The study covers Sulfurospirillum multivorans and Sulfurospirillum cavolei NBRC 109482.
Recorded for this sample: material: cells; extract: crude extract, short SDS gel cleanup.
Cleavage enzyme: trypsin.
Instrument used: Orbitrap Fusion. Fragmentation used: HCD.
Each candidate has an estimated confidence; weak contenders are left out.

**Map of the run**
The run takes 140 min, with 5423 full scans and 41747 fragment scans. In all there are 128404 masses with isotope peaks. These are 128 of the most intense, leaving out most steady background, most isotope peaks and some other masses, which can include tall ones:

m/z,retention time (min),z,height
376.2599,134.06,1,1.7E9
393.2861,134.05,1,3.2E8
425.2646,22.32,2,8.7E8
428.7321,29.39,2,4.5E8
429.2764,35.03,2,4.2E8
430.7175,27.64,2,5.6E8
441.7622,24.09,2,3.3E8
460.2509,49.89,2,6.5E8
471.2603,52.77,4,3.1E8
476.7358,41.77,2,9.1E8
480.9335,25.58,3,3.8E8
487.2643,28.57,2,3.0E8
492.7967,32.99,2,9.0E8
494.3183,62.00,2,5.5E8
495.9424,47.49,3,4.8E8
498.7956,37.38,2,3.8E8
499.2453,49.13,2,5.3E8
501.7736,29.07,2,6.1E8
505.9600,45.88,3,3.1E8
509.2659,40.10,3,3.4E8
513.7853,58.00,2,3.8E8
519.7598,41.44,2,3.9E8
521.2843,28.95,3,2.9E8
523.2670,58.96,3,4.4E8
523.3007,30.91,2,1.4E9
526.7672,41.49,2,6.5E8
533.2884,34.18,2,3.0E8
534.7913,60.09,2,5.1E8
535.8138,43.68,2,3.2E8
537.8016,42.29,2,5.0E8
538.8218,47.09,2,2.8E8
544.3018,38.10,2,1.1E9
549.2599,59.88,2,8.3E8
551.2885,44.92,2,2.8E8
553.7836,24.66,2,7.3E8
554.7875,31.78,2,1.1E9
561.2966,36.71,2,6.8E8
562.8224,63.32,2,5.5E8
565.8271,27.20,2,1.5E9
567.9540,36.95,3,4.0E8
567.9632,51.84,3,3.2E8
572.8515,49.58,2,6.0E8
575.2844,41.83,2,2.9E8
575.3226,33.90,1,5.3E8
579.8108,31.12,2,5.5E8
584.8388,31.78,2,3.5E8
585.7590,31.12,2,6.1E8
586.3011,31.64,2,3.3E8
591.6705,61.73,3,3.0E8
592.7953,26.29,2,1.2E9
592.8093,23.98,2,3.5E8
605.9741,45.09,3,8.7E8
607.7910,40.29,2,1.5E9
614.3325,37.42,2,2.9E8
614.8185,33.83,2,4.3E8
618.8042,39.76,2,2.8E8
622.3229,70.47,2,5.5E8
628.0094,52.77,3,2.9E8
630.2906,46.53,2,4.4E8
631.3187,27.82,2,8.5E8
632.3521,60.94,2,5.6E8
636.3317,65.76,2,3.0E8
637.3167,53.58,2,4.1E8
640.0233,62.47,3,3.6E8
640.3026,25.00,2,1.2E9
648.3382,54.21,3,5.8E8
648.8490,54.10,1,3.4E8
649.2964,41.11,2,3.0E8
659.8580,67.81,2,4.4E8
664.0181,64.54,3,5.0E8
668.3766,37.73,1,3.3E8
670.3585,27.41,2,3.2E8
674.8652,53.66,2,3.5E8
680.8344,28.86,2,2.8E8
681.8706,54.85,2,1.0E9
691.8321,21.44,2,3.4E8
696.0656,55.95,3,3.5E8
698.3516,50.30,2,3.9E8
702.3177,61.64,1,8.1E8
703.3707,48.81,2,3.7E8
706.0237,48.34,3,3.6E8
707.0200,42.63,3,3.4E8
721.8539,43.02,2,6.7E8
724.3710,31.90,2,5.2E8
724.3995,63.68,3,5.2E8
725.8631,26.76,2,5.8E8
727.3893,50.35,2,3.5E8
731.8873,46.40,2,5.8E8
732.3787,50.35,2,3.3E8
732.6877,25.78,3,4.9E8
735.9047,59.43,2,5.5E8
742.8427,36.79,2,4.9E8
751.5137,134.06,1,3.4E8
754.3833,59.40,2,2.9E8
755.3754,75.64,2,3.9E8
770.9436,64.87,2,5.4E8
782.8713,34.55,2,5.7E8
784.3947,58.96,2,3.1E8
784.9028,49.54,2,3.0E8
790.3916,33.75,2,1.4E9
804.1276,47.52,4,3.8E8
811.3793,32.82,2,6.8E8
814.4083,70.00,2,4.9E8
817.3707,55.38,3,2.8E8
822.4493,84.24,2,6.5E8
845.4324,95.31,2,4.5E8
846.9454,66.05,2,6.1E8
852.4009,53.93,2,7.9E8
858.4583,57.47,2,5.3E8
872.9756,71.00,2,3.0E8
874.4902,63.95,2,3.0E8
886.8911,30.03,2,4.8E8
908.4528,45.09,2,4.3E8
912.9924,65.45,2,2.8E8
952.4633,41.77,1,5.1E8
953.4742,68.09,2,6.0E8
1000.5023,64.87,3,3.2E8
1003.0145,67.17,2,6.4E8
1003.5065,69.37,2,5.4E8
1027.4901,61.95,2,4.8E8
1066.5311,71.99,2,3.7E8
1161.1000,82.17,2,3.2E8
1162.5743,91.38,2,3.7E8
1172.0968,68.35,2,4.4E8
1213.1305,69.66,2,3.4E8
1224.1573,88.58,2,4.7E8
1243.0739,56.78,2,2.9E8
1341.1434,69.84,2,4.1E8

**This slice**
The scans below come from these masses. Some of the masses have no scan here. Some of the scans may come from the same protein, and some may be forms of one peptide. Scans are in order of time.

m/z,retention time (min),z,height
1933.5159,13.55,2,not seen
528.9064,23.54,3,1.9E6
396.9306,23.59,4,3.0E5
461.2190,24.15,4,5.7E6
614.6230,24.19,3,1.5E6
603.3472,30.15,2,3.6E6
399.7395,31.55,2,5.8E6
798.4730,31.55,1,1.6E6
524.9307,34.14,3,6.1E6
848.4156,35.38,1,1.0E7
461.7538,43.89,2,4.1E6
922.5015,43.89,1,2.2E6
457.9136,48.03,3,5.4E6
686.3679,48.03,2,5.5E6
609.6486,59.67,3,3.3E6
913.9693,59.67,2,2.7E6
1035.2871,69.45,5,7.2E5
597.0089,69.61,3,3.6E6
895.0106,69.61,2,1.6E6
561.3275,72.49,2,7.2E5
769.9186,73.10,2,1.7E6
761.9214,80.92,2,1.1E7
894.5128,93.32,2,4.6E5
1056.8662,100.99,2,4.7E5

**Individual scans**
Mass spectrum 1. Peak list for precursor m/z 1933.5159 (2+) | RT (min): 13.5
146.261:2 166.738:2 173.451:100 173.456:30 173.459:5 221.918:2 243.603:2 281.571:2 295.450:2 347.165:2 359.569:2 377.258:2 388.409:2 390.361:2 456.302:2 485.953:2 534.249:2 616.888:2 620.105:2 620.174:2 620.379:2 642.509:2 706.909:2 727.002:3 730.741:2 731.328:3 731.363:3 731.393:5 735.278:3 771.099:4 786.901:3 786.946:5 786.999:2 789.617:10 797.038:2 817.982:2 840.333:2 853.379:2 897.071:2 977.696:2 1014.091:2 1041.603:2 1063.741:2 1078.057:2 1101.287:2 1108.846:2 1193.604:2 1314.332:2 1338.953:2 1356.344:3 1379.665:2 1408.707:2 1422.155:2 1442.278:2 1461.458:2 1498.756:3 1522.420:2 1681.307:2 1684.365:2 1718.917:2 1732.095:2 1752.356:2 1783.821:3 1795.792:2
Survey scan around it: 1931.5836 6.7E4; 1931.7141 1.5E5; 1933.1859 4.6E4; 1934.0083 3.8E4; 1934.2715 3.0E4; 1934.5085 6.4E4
Best hit: unknown

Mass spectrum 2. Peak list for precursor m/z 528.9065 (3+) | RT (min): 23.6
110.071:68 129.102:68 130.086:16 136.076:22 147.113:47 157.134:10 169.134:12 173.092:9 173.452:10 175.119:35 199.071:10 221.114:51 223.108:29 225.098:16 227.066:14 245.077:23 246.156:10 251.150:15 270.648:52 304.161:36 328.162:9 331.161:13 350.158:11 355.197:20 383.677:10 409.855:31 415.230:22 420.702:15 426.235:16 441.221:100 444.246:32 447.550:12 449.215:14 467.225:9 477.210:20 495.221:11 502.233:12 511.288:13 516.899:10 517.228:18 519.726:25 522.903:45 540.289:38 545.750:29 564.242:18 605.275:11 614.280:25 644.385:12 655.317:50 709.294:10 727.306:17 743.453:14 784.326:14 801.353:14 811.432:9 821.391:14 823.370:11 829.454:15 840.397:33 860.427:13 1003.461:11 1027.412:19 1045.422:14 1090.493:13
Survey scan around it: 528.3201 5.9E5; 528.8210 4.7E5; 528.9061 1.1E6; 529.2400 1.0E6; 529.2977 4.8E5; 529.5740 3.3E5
Best hit: EDLHSYGQDVHER, probability 99%
From: GTPase Obg (obg, A0AA86AJM4)
Fragment ions: 175.119 y1 | 304.161 y2 | 441.221 y3 | 221.114 y3²⁺ | 540.289 y4 | 270.648 y4²⁺ | 655.317 y5 | 328.162 y5²⁺ | 840.397 y7 | 420.702 y7²⁺ | 1003.461 y8 | 502.233 y8²⁺ | 1090.493 y9 | 545.750 y9²⁺ | 614.280 y10²⁺ | 409.855 y10³⁺ | 447.550 y11³⁺ | 245.077 b2 | 495.221 b4 | 1045.422 b9 | 383.677 y6-NH3²⁺ | 823.370 y7-NH3 | 605.275 y10-H2O²⁺ | 227.066 b2-H2O | 477.210 b4-H2O | 564.242 b5-H2O | 727.306 b6-H2O | 784.326 b7-H2O | 1027.412 b9-H2O | 467.225 a4 | 522.903 precursor-H2O³⁺ | 225.098 internal HS | 251.150 internal LH | 110.071 imm. H | 136.076 imm. Y

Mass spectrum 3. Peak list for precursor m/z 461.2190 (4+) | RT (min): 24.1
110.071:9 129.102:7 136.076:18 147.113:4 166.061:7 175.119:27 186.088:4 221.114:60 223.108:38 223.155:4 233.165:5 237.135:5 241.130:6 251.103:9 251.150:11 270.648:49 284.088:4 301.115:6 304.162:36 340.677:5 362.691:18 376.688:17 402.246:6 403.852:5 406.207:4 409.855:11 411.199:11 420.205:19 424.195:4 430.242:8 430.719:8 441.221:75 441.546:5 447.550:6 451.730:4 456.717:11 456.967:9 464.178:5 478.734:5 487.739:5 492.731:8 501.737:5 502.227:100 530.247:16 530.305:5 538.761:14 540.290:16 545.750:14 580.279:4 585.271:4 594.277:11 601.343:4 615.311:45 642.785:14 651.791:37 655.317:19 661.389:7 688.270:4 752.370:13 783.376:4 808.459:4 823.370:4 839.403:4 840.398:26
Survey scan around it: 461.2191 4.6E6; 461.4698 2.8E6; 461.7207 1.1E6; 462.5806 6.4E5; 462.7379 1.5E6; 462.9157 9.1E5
Relative to scan 2, this peptide measures about 257.15 Da heavier. Shared peaks include that scan's y3²⁺, y4, y4²⁺, y5, y7, y9²⁺, y10³⁺ and y11³⁺. Shifted by that mass: that scan's b2 to 502.227 (b4 here), b4 to 752.370 (b6 here).
Best hit: TREDLHSYGQDVHER, probability 99%
From: GTPase Obg (obg, A0AA86AJM4)
Fragment ions: 175.119 y1 | 304.162 y2 | 441.221 y3 | 221.114 y3²⁺ | 540.290 y4 | 270.648 y4²⁺ | 655.317 y5 | 783.376 y6 | 840.398 y7 | 545.750 y9²⁺ | 409.855 y10³⁺ | 447.550 y11³⁺ | 502.227 b4 | 615.311 b5 | 752.370 b6 | 376.688 b6²⁺ | 839.403 b7 | 420.205 b7²⁺ | 501.737 b8²⁺ | 530.247 b9²⁺ | 594.277 b10²⁺ | 651.791 b11²⁺ | 424.195 y3-NH3 | 823.370 y7-NH3 | 241.130 b2-NH3 | 411.199 b7-H2O²⁺ | 492.731 b8-H2O²⁺ | 585.271 b10-H2O²⁺ | 642.785 b11-H2O²⁺ | 456.717 precursor-H2O⁴⁺ | 456.967 precursor-NH3⁴⁺ | 186.088 internal GQ | 223.108 internal SY-CO | 223.155 internal LH-CO | 237.135 internal VH | 251.103 internal SY | 251.150 internal LH | 301.115 internal GQD | 464.178 internal YGQD | 110.071 imm. H | 136.076 imm. Y

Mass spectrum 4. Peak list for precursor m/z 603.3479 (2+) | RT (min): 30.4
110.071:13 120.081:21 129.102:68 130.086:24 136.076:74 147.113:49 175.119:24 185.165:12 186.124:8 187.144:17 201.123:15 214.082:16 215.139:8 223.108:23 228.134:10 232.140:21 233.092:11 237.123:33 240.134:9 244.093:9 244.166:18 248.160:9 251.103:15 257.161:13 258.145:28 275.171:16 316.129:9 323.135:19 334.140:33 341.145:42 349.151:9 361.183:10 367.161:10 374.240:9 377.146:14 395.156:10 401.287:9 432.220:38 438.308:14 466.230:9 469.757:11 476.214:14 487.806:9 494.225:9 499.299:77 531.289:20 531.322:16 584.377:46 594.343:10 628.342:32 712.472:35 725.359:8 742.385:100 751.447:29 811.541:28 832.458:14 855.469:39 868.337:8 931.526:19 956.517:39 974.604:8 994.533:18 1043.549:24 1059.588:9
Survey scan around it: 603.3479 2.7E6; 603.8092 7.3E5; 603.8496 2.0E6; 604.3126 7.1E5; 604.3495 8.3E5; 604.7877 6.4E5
Best hit: SGAQIFITIQK, probability 30%
From: histidine kinase (SMUL_1682, A0AA86AM18), if the peptide is right
Fragment ions: 147.113 y1 | 275.171 y2 | 531.322 y9²⁺ | 931.526 b9 | 1059.588 b10 | 129.102 y1-H2O | 130.086 y1-NH3 | 257.161 y2-H2O | 258.145 y2-NH3 | 584.377 y5-H2O | 594.343 precursor-H2O²⁺ | 120.081 imm. F
Probably mixed in: YSTLNEPINR, 2+, precursor 603.81. Ions: 175.119 y1 | 251.103 b2 | 499.299 y4 | 628.342 y5 | 742.385 y6 | 855.469 y7 | 956.517 y8 | 1043.549 y9

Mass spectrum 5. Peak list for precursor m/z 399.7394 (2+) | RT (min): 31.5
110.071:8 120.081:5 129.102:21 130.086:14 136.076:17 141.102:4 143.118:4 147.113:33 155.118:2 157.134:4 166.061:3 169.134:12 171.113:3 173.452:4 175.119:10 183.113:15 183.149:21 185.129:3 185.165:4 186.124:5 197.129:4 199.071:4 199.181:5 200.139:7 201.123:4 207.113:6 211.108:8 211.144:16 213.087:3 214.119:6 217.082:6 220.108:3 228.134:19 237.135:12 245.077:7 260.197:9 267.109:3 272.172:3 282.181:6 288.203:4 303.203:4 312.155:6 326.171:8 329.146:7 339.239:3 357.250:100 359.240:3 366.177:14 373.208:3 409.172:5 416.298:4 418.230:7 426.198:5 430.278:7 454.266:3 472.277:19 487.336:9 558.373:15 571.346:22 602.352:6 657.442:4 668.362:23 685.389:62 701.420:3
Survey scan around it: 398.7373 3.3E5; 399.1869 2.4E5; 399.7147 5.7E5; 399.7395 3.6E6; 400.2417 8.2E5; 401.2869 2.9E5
Best hit: INVDPIK, probability 99%
From: GTPase Obg (obg, A0AA86AJM4)
Fragment ions: 147.113 y1 | 260.197 y2 | 357.250 y3 | 472.277 y4 | 571.346 y5 | 685.389 y6 | 228.134 b2 | 129.102 y1-H2O | 130.086 y1-NH3 | 339.239 y3-H2O | 454.266 y4-H2O | 668.362 y6-NH3 | 211.108 b2-NH3 | 200.139 a2 | 183.149 internal PI-CO | 186.124 internal NV-CO | 211.144 internal PI | 213.087 internal DP | 214.119 internal NV | 312.155 internal VDP | 326.171 internal DPI | 329.146 internal NVD | 426.198 internal NVDP
Probably mixed in: VHELSEDEVAAIRK, 4+, precursor 399.72. Ions: 237.135 b2 | 366.177 b3 | 416.298 y3 | 487.336 y4 | 558.373 y5 | 657.442 y6

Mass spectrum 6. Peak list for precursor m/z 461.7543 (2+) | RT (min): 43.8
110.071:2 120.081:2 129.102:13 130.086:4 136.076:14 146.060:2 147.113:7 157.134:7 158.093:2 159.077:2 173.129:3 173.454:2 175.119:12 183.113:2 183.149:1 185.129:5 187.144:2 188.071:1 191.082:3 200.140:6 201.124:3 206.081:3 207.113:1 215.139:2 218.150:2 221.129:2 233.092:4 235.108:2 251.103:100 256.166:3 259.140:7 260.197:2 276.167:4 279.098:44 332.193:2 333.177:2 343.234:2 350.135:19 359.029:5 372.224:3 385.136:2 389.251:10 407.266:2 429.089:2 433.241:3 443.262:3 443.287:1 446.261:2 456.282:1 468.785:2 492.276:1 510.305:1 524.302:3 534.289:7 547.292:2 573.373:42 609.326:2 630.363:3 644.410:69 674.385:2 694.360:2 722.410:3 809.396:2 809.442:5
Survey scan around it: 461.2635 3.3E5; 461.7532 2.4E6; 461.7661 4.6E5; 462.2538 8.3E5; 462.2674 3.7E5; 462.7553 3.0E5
Best hit: DYAIALTR, probability 99%
From: GTPase Obg (obg, A0AA86AJM4)
Fragment ions: 175.119 y1 | 276.167 y2 | 389.251 y3 | 573.373 y5 | 644.410 y6 | 279.098 b2 | 350.135 b3 | 158.093 y1-NH3 | 259.140 y2-NH3 | 372.224 y3-NH3 | 443.262 y4-NH3 | 251.103 a2 | 157.134 internal AI-CO | 185.129 internal AI | 187.144 internal LT-CO | 207.113 internal YA-CO | 215.139 internal LT | 235.108 internal YA | 256.166 internal AIA | 136.076 imm. Y

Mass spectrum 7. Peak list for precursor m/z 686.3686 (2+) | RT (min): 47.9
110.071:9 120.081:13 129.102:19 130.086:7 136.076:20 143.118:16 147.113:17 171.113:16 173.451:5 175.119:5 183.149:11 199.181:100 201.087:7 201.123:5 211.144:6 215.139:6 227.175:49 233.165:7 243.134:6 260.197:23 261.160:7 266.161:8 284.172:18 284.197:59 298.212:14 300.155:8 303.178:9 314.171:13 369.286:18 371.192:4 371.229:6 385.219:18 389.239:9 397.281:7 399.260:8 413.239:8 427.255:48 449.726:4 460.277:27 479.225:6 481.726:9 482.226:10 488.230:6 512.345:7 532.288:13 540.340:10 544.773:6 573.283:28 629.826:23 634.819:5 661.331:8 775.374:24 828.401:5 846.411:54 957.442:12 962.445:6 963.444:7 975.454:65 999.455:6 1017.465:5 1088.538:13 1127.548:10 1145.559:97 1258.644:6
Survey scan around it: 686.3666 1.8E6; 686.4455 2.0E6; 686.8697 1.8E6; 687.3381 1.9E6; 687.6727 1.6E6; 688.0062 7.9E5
Best hit: LLGLEANEFTHK, probability 99%
From: GTPase Obg (obg, A0AA86AJM4)
Fragment ions: 147.113 y1 | 284.172 y2 | 385.219 y3 | 532.288 y4 | 661.331 y5 | 775.374 y6 | 846.411 y7 | 975.454 y8 | 488.230 y8²⁺ | 1088.538 y9 | 544.773 y9²⁺ | 1145.559 y10 | 573.283 y10²⁺ | 1258.644 y11 | 629.826 y11²⁺ | 227.175 b2 | 284.197 b3 | 397.281 b4 | 129.102 y1-H2O | 130.086 y1-NH3 | 266.161 y2-H2O | 828.401 y7-H2O | 957.442 y8-H2O | 479.225 y8-H2O²⁺ | 1127.548 y10-H2O | 199.181 a2 | 369.286 a4 | 143.118 internal LG-CO | 171.113 internal LG | 201.087 internal EA | 215.139 internal LE-CO | 243.134 internal LE | 300.155 internal GLE | 314.171 internal LEA | 371.192 internal GLEA | 413.239 internal LGLE | 110.071 imm. H | 120.081 imm. F

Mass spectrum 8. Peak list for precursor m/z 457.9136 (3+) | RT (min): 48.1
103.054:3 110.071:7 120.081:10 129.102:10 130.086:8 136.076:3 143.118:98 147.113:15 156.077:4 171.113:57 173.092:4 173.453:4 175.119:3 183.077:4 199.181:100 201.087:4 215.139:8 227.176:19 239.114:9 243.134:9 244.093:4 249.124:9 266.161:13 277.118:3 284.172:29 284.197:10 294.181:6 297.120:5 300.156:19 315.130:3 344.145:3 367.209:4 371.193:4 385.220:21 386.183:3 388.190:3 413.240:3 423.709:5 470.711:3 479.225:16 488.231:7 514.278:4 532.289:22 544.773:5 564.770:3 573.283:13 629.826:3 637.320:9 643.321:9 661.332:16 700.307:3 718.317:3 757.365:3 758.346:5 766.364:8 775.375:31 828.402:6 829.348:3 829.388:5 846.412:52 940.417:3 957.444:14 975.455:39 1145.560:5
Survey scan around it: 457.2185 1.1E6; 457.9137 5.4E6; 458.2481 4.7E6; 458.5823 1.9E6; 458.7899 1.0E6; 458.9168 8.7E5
Same neutral mass as scan 7, in a different charge state and at about the same time. Recurring here: scan 7's y6, y7, y8, y8²⁺, y9²⁺, y10, y10²⁺ and y11²⁺.
Best hit: LLGLEANEFTHK, probability 99%
From: GTPase Obg (obg, A0AA86AJM4)
Fragment ions: 147.113 y1 | 284.172 y2 | 385.220 y3 | 532.289 y4 | 661.332 y5 | 775.375 y6 | 388.190 y6²⁺ | 846.412 y7 | 423.709 y7²⁺ | 975.455 y8 | 488.231 y8²⁺ | 544.773 y9²⁺ | 1145.560 y10 | 573.283 y10²⁺ | 629.826 y11²⁺ | 227.176 b2 | 284.197 b3 | 129.102 y1-H2O | 130.086 y1-NH3 | 266.161 y2-H2O | 367.209 y3-H2O | 514.278 y4-H2O | 643.321 y5-H2O | 757.365 y6-H2O | 758.346 y6-NH3 | 828.402 y7-H2O | 829.388 y7-NH3 | 957.444 y8-H2O | 479.225 y8-H2O²⁺ | 564.770 y10-NH3²⁺ | 199.181 a2 | 143.118 internal LG-CO | 171.113 internal LG | 173.092 internal EA-CO | 183.077 internal EA-H2O | 201.087 internal EA | 215.139 internal LE-CO | 239.114 internal TH | 243.134 internal LE | 244.093 internal NE | 249.124 internal FT | 277.118 internal EF | 297.120 internal EAN-H2O | 300.156 internal GLE | 315.130 internal EAN | 371.193 internal GLEA | 386.183 internal FTH | 413.240 internal LGLE | 110.071 imm. H | 120.081 imm. F

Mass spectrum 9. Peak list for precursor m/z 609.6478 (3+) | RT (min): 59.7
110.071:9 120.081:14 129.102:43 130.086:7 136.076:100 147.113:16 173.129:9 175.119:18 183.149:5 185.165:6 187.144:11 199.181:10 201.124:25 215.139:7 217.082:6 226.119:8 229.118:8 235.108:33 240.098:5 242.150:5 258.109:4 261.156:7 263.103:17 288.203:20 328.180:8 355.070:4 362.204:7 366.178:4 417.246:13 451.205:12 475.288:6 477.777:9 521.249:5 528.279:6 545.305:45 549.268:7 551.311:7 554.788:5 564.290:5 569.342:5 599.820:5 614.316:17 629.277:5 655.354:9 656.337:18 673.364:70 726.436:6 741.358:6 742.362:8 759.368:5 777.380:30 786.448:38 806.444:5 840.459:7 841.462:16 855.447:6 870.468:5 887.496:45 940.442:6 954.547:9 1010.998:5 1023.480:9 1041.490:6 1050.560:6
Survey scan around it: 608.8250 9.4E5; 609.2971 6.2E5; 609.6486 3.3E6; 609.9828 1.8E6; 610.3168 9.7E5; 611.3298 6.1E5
Best hit: DLKEQYYTLQQELR, probability 99%
From: GTPase Obg (obg, A0AA86AJM4)
Fragment ions: 175.119 y1 | 288.203 y2 | 417.246 y3 | 545.305 y4 | 673.364 y5 | 786.448 y6 | 887.496 y7 | 1050.560 y8 | 229.118 b2 | 614.316 b5 | 777.380 b6 | 940.442 b7 | 1041.490 b8 | 521.249 b8²⁺ | 528.279 y4-NH3 | 655.354 y5-H2O | 656.337 y5-NH3 | 328.180 y5-H2O²⁺ | 870.468 y7-NH3 | 759.368 b6-H2O | 1023.480 b8-H2O | 201.124 a2 | 187.144 internal TL-CO | 215.139 internal TL | 240.098 internal EQ-H2O | 242.150 internal LQ | 258.109 internal EQ | 549.268 internal KEQY | 136.076 imm. Y
Probably mixed in: DFIDHLLTNK, 2+, precursor 608.32. Ions: 147.113 y1 | 261.156 y2 | 263.103 b2 | 362.204 y3 | 475.288 y4 | 741.358 b6 | 840.459 y7

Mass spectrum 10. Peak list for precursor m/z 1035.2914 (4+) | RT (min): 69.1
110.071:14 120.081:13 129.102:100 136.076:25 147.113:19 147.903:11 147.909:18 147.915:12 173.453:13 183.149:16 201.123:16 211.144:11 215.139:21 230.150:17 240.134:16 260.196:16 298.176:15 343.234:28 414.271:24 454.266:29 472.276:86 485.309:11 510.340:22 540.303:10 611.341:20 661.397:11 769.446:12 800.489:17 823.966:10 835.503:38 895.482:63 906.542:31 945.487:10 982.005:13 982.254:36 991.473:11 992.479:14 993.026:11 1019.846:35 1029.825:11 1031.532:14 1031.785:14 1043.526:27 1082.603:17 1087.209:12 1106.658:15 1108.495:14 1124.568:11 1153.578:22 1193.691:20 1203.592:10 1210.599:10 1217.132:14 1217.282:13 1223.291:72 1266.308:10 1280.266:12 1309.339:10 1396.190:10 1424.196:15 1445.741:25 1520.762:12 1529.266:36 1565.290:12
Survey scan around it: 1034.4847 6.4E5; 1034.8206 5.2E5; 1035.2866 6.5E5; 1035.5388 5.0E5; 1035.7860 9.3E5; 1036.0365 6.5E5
Best hit: unknown

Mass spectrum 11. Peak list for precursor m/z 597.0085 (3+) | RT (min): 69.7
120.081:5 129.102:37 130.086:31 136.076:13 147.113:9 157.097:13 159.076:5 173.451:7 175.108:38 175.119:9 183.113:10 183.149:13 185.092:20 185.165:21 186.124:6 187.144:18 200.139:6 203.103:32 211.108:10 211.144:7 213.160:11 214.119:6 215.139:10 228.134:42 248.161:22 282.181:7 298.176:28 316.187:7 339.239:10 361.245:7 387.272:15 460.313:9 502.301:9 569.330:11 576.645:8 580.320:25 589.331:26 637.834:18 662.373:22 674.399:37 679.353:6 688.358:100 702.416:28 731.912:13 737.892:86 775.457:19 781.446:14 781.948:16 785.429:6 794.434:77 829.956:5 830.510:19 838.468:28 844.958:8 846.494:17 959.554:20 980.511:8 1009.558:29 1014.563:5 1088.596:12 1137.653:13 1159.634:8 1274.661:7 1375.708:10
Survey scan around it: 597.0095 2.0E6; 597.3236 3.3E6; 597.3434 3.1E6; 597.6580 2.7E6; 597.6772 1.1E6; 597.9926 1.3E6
Best hit: INVDPIKYALSDVITK, probability 99%
From: GTPase Obg (obg, A0AA86AJM4)
Fragment ions: 147.113 y1 | 248.161 y2 | 361.245 y3 | 460.313 y4 | 662.373 y6 | 775.457 y7 | 846.494 y8 | 1009.558 y9 | 1137.653 y10 | 569.330 y10²⁺ | 674.399 y12²⁺ | 731.912 y13²⁺ | 781.446 y14²⁺ | 838.468 y15²⁺ | 228.134 b2 | 1014.563 b9 | 129.102 y1-H2O | 130.086 y1-NH3 | 829.956 y15-NH3²⁺ | 211.108 b2-NH3 | 200.139 a2 | 339.239 internal PIK | 502.301 internal PIKY | 136.076 imm. Y | 781.948 y14²⁺+i

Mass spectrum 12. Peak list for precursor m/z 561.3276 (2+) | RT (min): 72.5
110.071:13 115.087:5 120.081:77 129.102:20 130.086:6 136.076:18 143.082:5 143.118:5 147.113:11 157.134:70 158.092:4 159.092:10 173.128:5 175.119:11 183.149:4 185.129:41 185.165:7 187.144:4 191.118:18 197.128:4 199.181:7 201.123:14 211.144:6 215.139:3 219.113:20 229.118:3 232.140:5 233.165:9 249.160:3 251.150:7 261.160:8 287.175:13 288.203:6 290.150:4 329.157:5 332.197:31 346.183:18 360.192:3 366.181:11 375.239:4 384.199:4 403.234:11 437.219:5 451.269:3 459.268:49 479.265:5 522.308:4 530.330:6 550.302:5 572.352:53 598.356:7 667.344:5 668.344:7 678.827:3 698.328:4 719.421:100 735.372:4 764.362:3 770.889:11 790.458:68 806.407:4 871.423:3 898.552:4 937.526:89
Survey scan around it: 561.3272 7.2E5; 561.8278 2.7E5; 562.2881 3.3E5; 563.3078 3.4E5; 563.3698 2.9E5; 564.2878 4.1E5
Best hit: AIFAFLINGR, probability 99%
From: Phage integrase (SMUL_3022, A0AA86ANY6)
Fragment ions: 175.119 y1 | 232.140 y2 | 346.183 y3 | 459.268 y4 | 572.352 y5 | 719.421 y6 | 790.458 y7 | 937.526 y8 | 185.129 b2 | 332.197 b3 | 403.234 b4 | 550.302 b5 | 158.092 y1-NH3 | 329.157 y3-NH3 | 157.134 a2 | 375.239 a4 | 522.308 a5 | 191.118 internal FA-CO | 219.113 internal FA | 233.165 internal IF-CO | 261.160 internal IF | 366.181 internal FAF | 479.265 internal IFAF | 120.081 imm. F

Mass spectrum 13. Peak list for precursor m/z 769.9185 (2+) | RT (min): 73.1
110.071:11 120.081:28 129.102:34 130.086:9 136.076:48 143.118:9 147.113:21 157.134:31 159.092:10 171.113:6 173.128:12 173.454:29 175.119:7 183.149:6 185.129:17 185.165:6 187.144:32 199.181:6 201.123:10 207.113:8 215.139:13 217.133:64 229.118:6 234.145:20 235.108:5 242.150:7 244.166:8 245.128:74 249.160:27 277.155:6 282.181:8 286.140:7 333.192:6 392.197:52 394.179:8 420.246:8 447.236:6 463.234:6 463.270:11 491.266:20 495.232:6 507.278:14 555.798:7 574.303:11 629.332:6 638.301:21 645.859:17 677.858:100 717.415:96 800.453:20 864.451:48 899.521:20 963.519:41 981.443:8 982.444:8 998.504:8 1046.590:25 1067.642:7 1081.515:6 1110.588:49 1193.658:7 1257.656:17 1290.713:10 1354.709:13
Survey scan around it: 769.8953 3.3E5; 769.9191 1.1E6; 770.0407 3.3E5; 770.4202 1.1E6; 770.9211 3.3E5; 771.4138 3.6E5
Best hit: ALPFFVM[+15.9949]PLSSVSK, probability 90%; or ALPFFVM[+15.9949]PISSVSK, probability 5%
The sequence fits with Ile and with Leu.
From: GTPase Obg (obg, A0AA86AJM4)
Fragment ions for the leading candidate: 147.113 y1 | 234.145 y2 | 420.246 y4 | 507.278 y5 | 717.415 y7 | 864.451 y8 | 963.519 y9 | 1110.588 y10 | 555.798 y10²⁺ | 1257.656 y11 | 629.332 y11²⁺ | 1354.709 y12 | 677.858 y12²⁺ | 185.129 b2 | 282.181 b3 | 129.102 y1-H2O | 130.086 y1-NH3 | 800.453 y8-CH4SO | 899.521 y9-CH4SO | 1046.590 y10-CH4SO | 1193.658 y11-CH4SO | 1290.713 y12-CH4SO | 645.859 y12-CH4SO²⁺ | 157.134 a2 | 173.128 internal LS-CO | 201.123 internal LS | 217.133 internal PF-CO | 245.128 internal PF | 392.197 internal PFF | 394.179 internal FVM[+15.9949] | 491.266 internal PFFV | 638.301 internal PFFVM[+15.9949] | 120.081 imm. F

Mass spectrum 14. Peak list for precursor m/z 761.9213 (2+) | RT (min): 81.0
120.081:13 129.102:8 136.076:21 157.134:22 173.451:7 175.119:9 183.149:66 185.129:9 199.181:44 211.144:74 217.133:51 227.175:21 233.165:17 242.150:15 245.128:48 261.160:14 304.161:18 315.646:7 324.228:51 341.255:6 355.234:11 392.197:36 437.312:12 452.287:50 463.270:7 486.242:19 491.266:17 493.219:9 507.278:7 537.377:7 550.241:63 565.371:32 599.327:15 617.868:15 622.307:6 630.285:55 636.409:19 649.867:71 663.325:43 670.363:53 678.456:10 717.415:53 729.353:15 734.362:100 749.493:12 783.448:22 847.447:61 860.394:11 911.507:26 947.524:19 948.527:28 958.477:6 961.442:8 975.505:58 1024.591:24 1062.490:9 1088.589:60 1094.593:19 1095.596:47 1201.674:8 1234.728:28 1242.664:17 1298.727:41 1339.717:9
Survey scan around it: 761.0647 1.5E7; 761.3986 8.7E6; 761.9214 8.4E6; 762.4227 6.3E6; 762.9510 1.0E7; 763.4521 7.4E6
Relative to scan 13, this peptide measures about 15.99 Da lighter. Shared peaks include that scan's b2, y5 and y7. Moved by the same mass: that scan's y9 to 947.524, y10 to 1094.593.
Best hit: ALPFFVMPLSSVSK, probability 85%; or ALPFFVMPISSVSK, probability 5%
The sequence fits with Ile and with Leu.
From: GTPase Obg (obg, A0AA86AJM4)
Fragment ions for the leading candidate: 507.278 y5 | 717.415 y7 | 947.524 y9 | 1094.593 y10 | 185.129 b2 | 129.102 y1-H2O | 157.134 a2 | 120.081 imm. F

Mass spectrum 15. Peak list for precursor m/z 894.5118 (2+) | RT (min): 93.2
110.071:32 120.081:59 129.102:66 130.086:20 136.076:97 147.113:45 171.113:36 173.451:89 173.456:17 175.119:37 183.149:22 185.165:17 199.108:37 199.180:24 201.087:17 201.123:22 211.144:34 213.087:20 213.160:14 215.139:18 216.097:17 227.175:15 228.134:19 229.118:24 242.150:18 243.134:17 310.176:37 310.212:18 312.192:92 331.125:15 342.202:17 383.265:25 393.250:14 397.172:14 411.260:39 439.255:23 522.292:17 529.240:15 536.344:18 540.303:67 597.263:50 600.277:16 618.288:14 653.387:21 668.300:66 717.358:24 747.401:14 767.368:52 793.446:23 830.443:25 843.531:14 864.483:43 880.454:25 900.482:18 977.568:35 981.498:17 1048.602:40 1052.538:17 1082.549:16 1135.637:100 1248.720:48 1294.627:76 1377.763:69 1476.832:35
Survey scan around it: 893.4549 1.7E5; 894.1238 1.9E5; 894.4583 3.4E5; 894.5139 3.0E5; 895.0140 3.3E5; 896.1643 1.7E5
Best hit: TPLVEISAIAQELIYK, probability 99%
From: histidine kinase (SMUL_1682, A0AA86AM18)
Fragment ions: 147.113 y1 | 310.176 y2 | 536.344 y4 | 793.446 y6 | 864.483 y7 | 977.568 y8 | 1048.602 y9 | 1135.637 y10 | 1248.720 y11 | 1377.763 y12 | 1476.832 y13 | 199.108 b2 | 312.192 b3 | 411.260 b4 | 540.303 b5 | 653.387 b6 | 129.102 y1-H2O | 130.086 y1-NH3 | 393.250 b4-H2O | 522.292 b5-H2O | 171.113 a2 | 383.265 a4 | 183.149 internal PL-CO | 185.165 internal LV-CO | 199.180 internal LI-CO | 201.123 internal IS | 211.144 internal PL | 213.160 internal LV | 215.139 internal EI-CO | 227.175 internal LI | 229.118 internal VE | 243.134 internal EI | 310.212 internal PLV | 342.202 internal LVE | 439.255 internal PLVE | 136.076 imm. Y

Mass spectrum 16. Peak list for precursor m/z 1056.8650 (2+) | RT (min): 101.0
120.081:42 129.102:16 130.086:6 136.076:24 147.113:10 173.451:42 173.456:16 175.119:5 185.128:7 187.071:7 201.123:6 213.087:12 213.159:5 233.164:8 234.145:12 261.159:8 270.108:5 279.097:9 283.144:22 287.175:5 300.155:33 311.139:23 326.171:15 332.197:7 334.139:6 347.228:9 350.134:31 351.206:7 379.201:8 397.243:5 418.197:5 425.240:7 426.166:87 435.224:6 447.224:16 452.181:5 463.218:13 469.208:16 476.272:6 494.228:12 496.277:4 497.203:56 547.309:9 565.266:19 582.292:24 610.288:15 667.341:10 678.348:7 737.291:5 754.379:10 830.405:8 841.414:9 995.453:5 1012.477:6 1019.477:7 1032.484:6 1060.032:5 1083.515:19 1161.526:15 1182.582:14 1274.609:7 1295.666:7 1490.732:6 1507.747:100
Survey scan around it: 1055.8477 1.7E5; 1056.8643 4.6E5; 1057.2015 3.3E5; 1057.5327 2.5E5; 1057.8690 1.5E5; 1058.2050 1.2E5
Best hit: unassigned

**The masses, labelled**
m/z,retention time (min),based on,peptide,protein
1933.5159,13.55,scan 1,not assigned,-
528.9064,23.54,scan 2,EDLHSYGQDVHER,obg
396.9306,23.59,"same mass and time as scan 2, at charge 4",EDLHSYGQDVHER,obg
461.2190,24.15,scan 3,TREDLHSYGQDVHER,obg
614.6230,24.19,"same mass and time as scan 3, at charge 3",TREDLHSYGQDVHER,obg
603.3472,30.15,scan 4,SGAQIFITIQK (only a guess),"histidine kinase (A0AA86AM18), if the peptide is right"
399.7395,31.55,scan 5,INVDPIK,obg
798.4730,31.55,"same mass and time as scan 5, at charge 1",INVDPIK,obg
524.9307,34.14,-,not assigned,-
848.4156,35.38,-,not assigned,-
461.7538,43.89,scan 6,DYAIALTR,obg
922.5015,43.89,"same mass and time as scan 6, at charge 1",DYAIALTR,obg
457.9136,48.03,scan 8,LLGLEANEFTHK,obg
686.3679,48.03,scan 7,LLGLEANEFTHK,obg
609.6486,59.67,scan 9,DLKEQYYTLQQELR,obg
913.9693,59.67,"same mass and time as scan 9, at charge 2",DLKEQYYTLQQELR,obg
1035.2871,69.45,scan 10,not assigned,-
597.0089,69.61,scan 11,INVDPIKYALSDVITK,obg
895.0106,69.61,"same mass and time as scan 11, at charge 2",INVDPIKYALSDVITK,obg
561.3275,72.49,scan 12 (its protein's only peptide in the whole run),AIFAFLINGR,Phage integrase (A0AA86ANY6) (rests on one peptide)
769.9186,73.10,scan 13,ALPFFVM[+15.9949]PLSSVSK,obg
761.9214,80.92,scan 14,ALPFFVMPLSSVSK,obg
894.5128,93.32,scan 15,TPLVEISAIAQELIYK,histidine kinase (A0AA86AM18)
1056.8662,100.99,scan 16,not assigned,-

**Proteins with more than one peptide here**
- Scans 2, 3, 5, 6, 7, 8, 9, 11, 13 and 14: 8 peptides of GTPase Obg (obg, A0AA86AJM4). These scans cover residues 251-264, 274-281, 300-311, 314-328 and 331-360 of its 368 residues.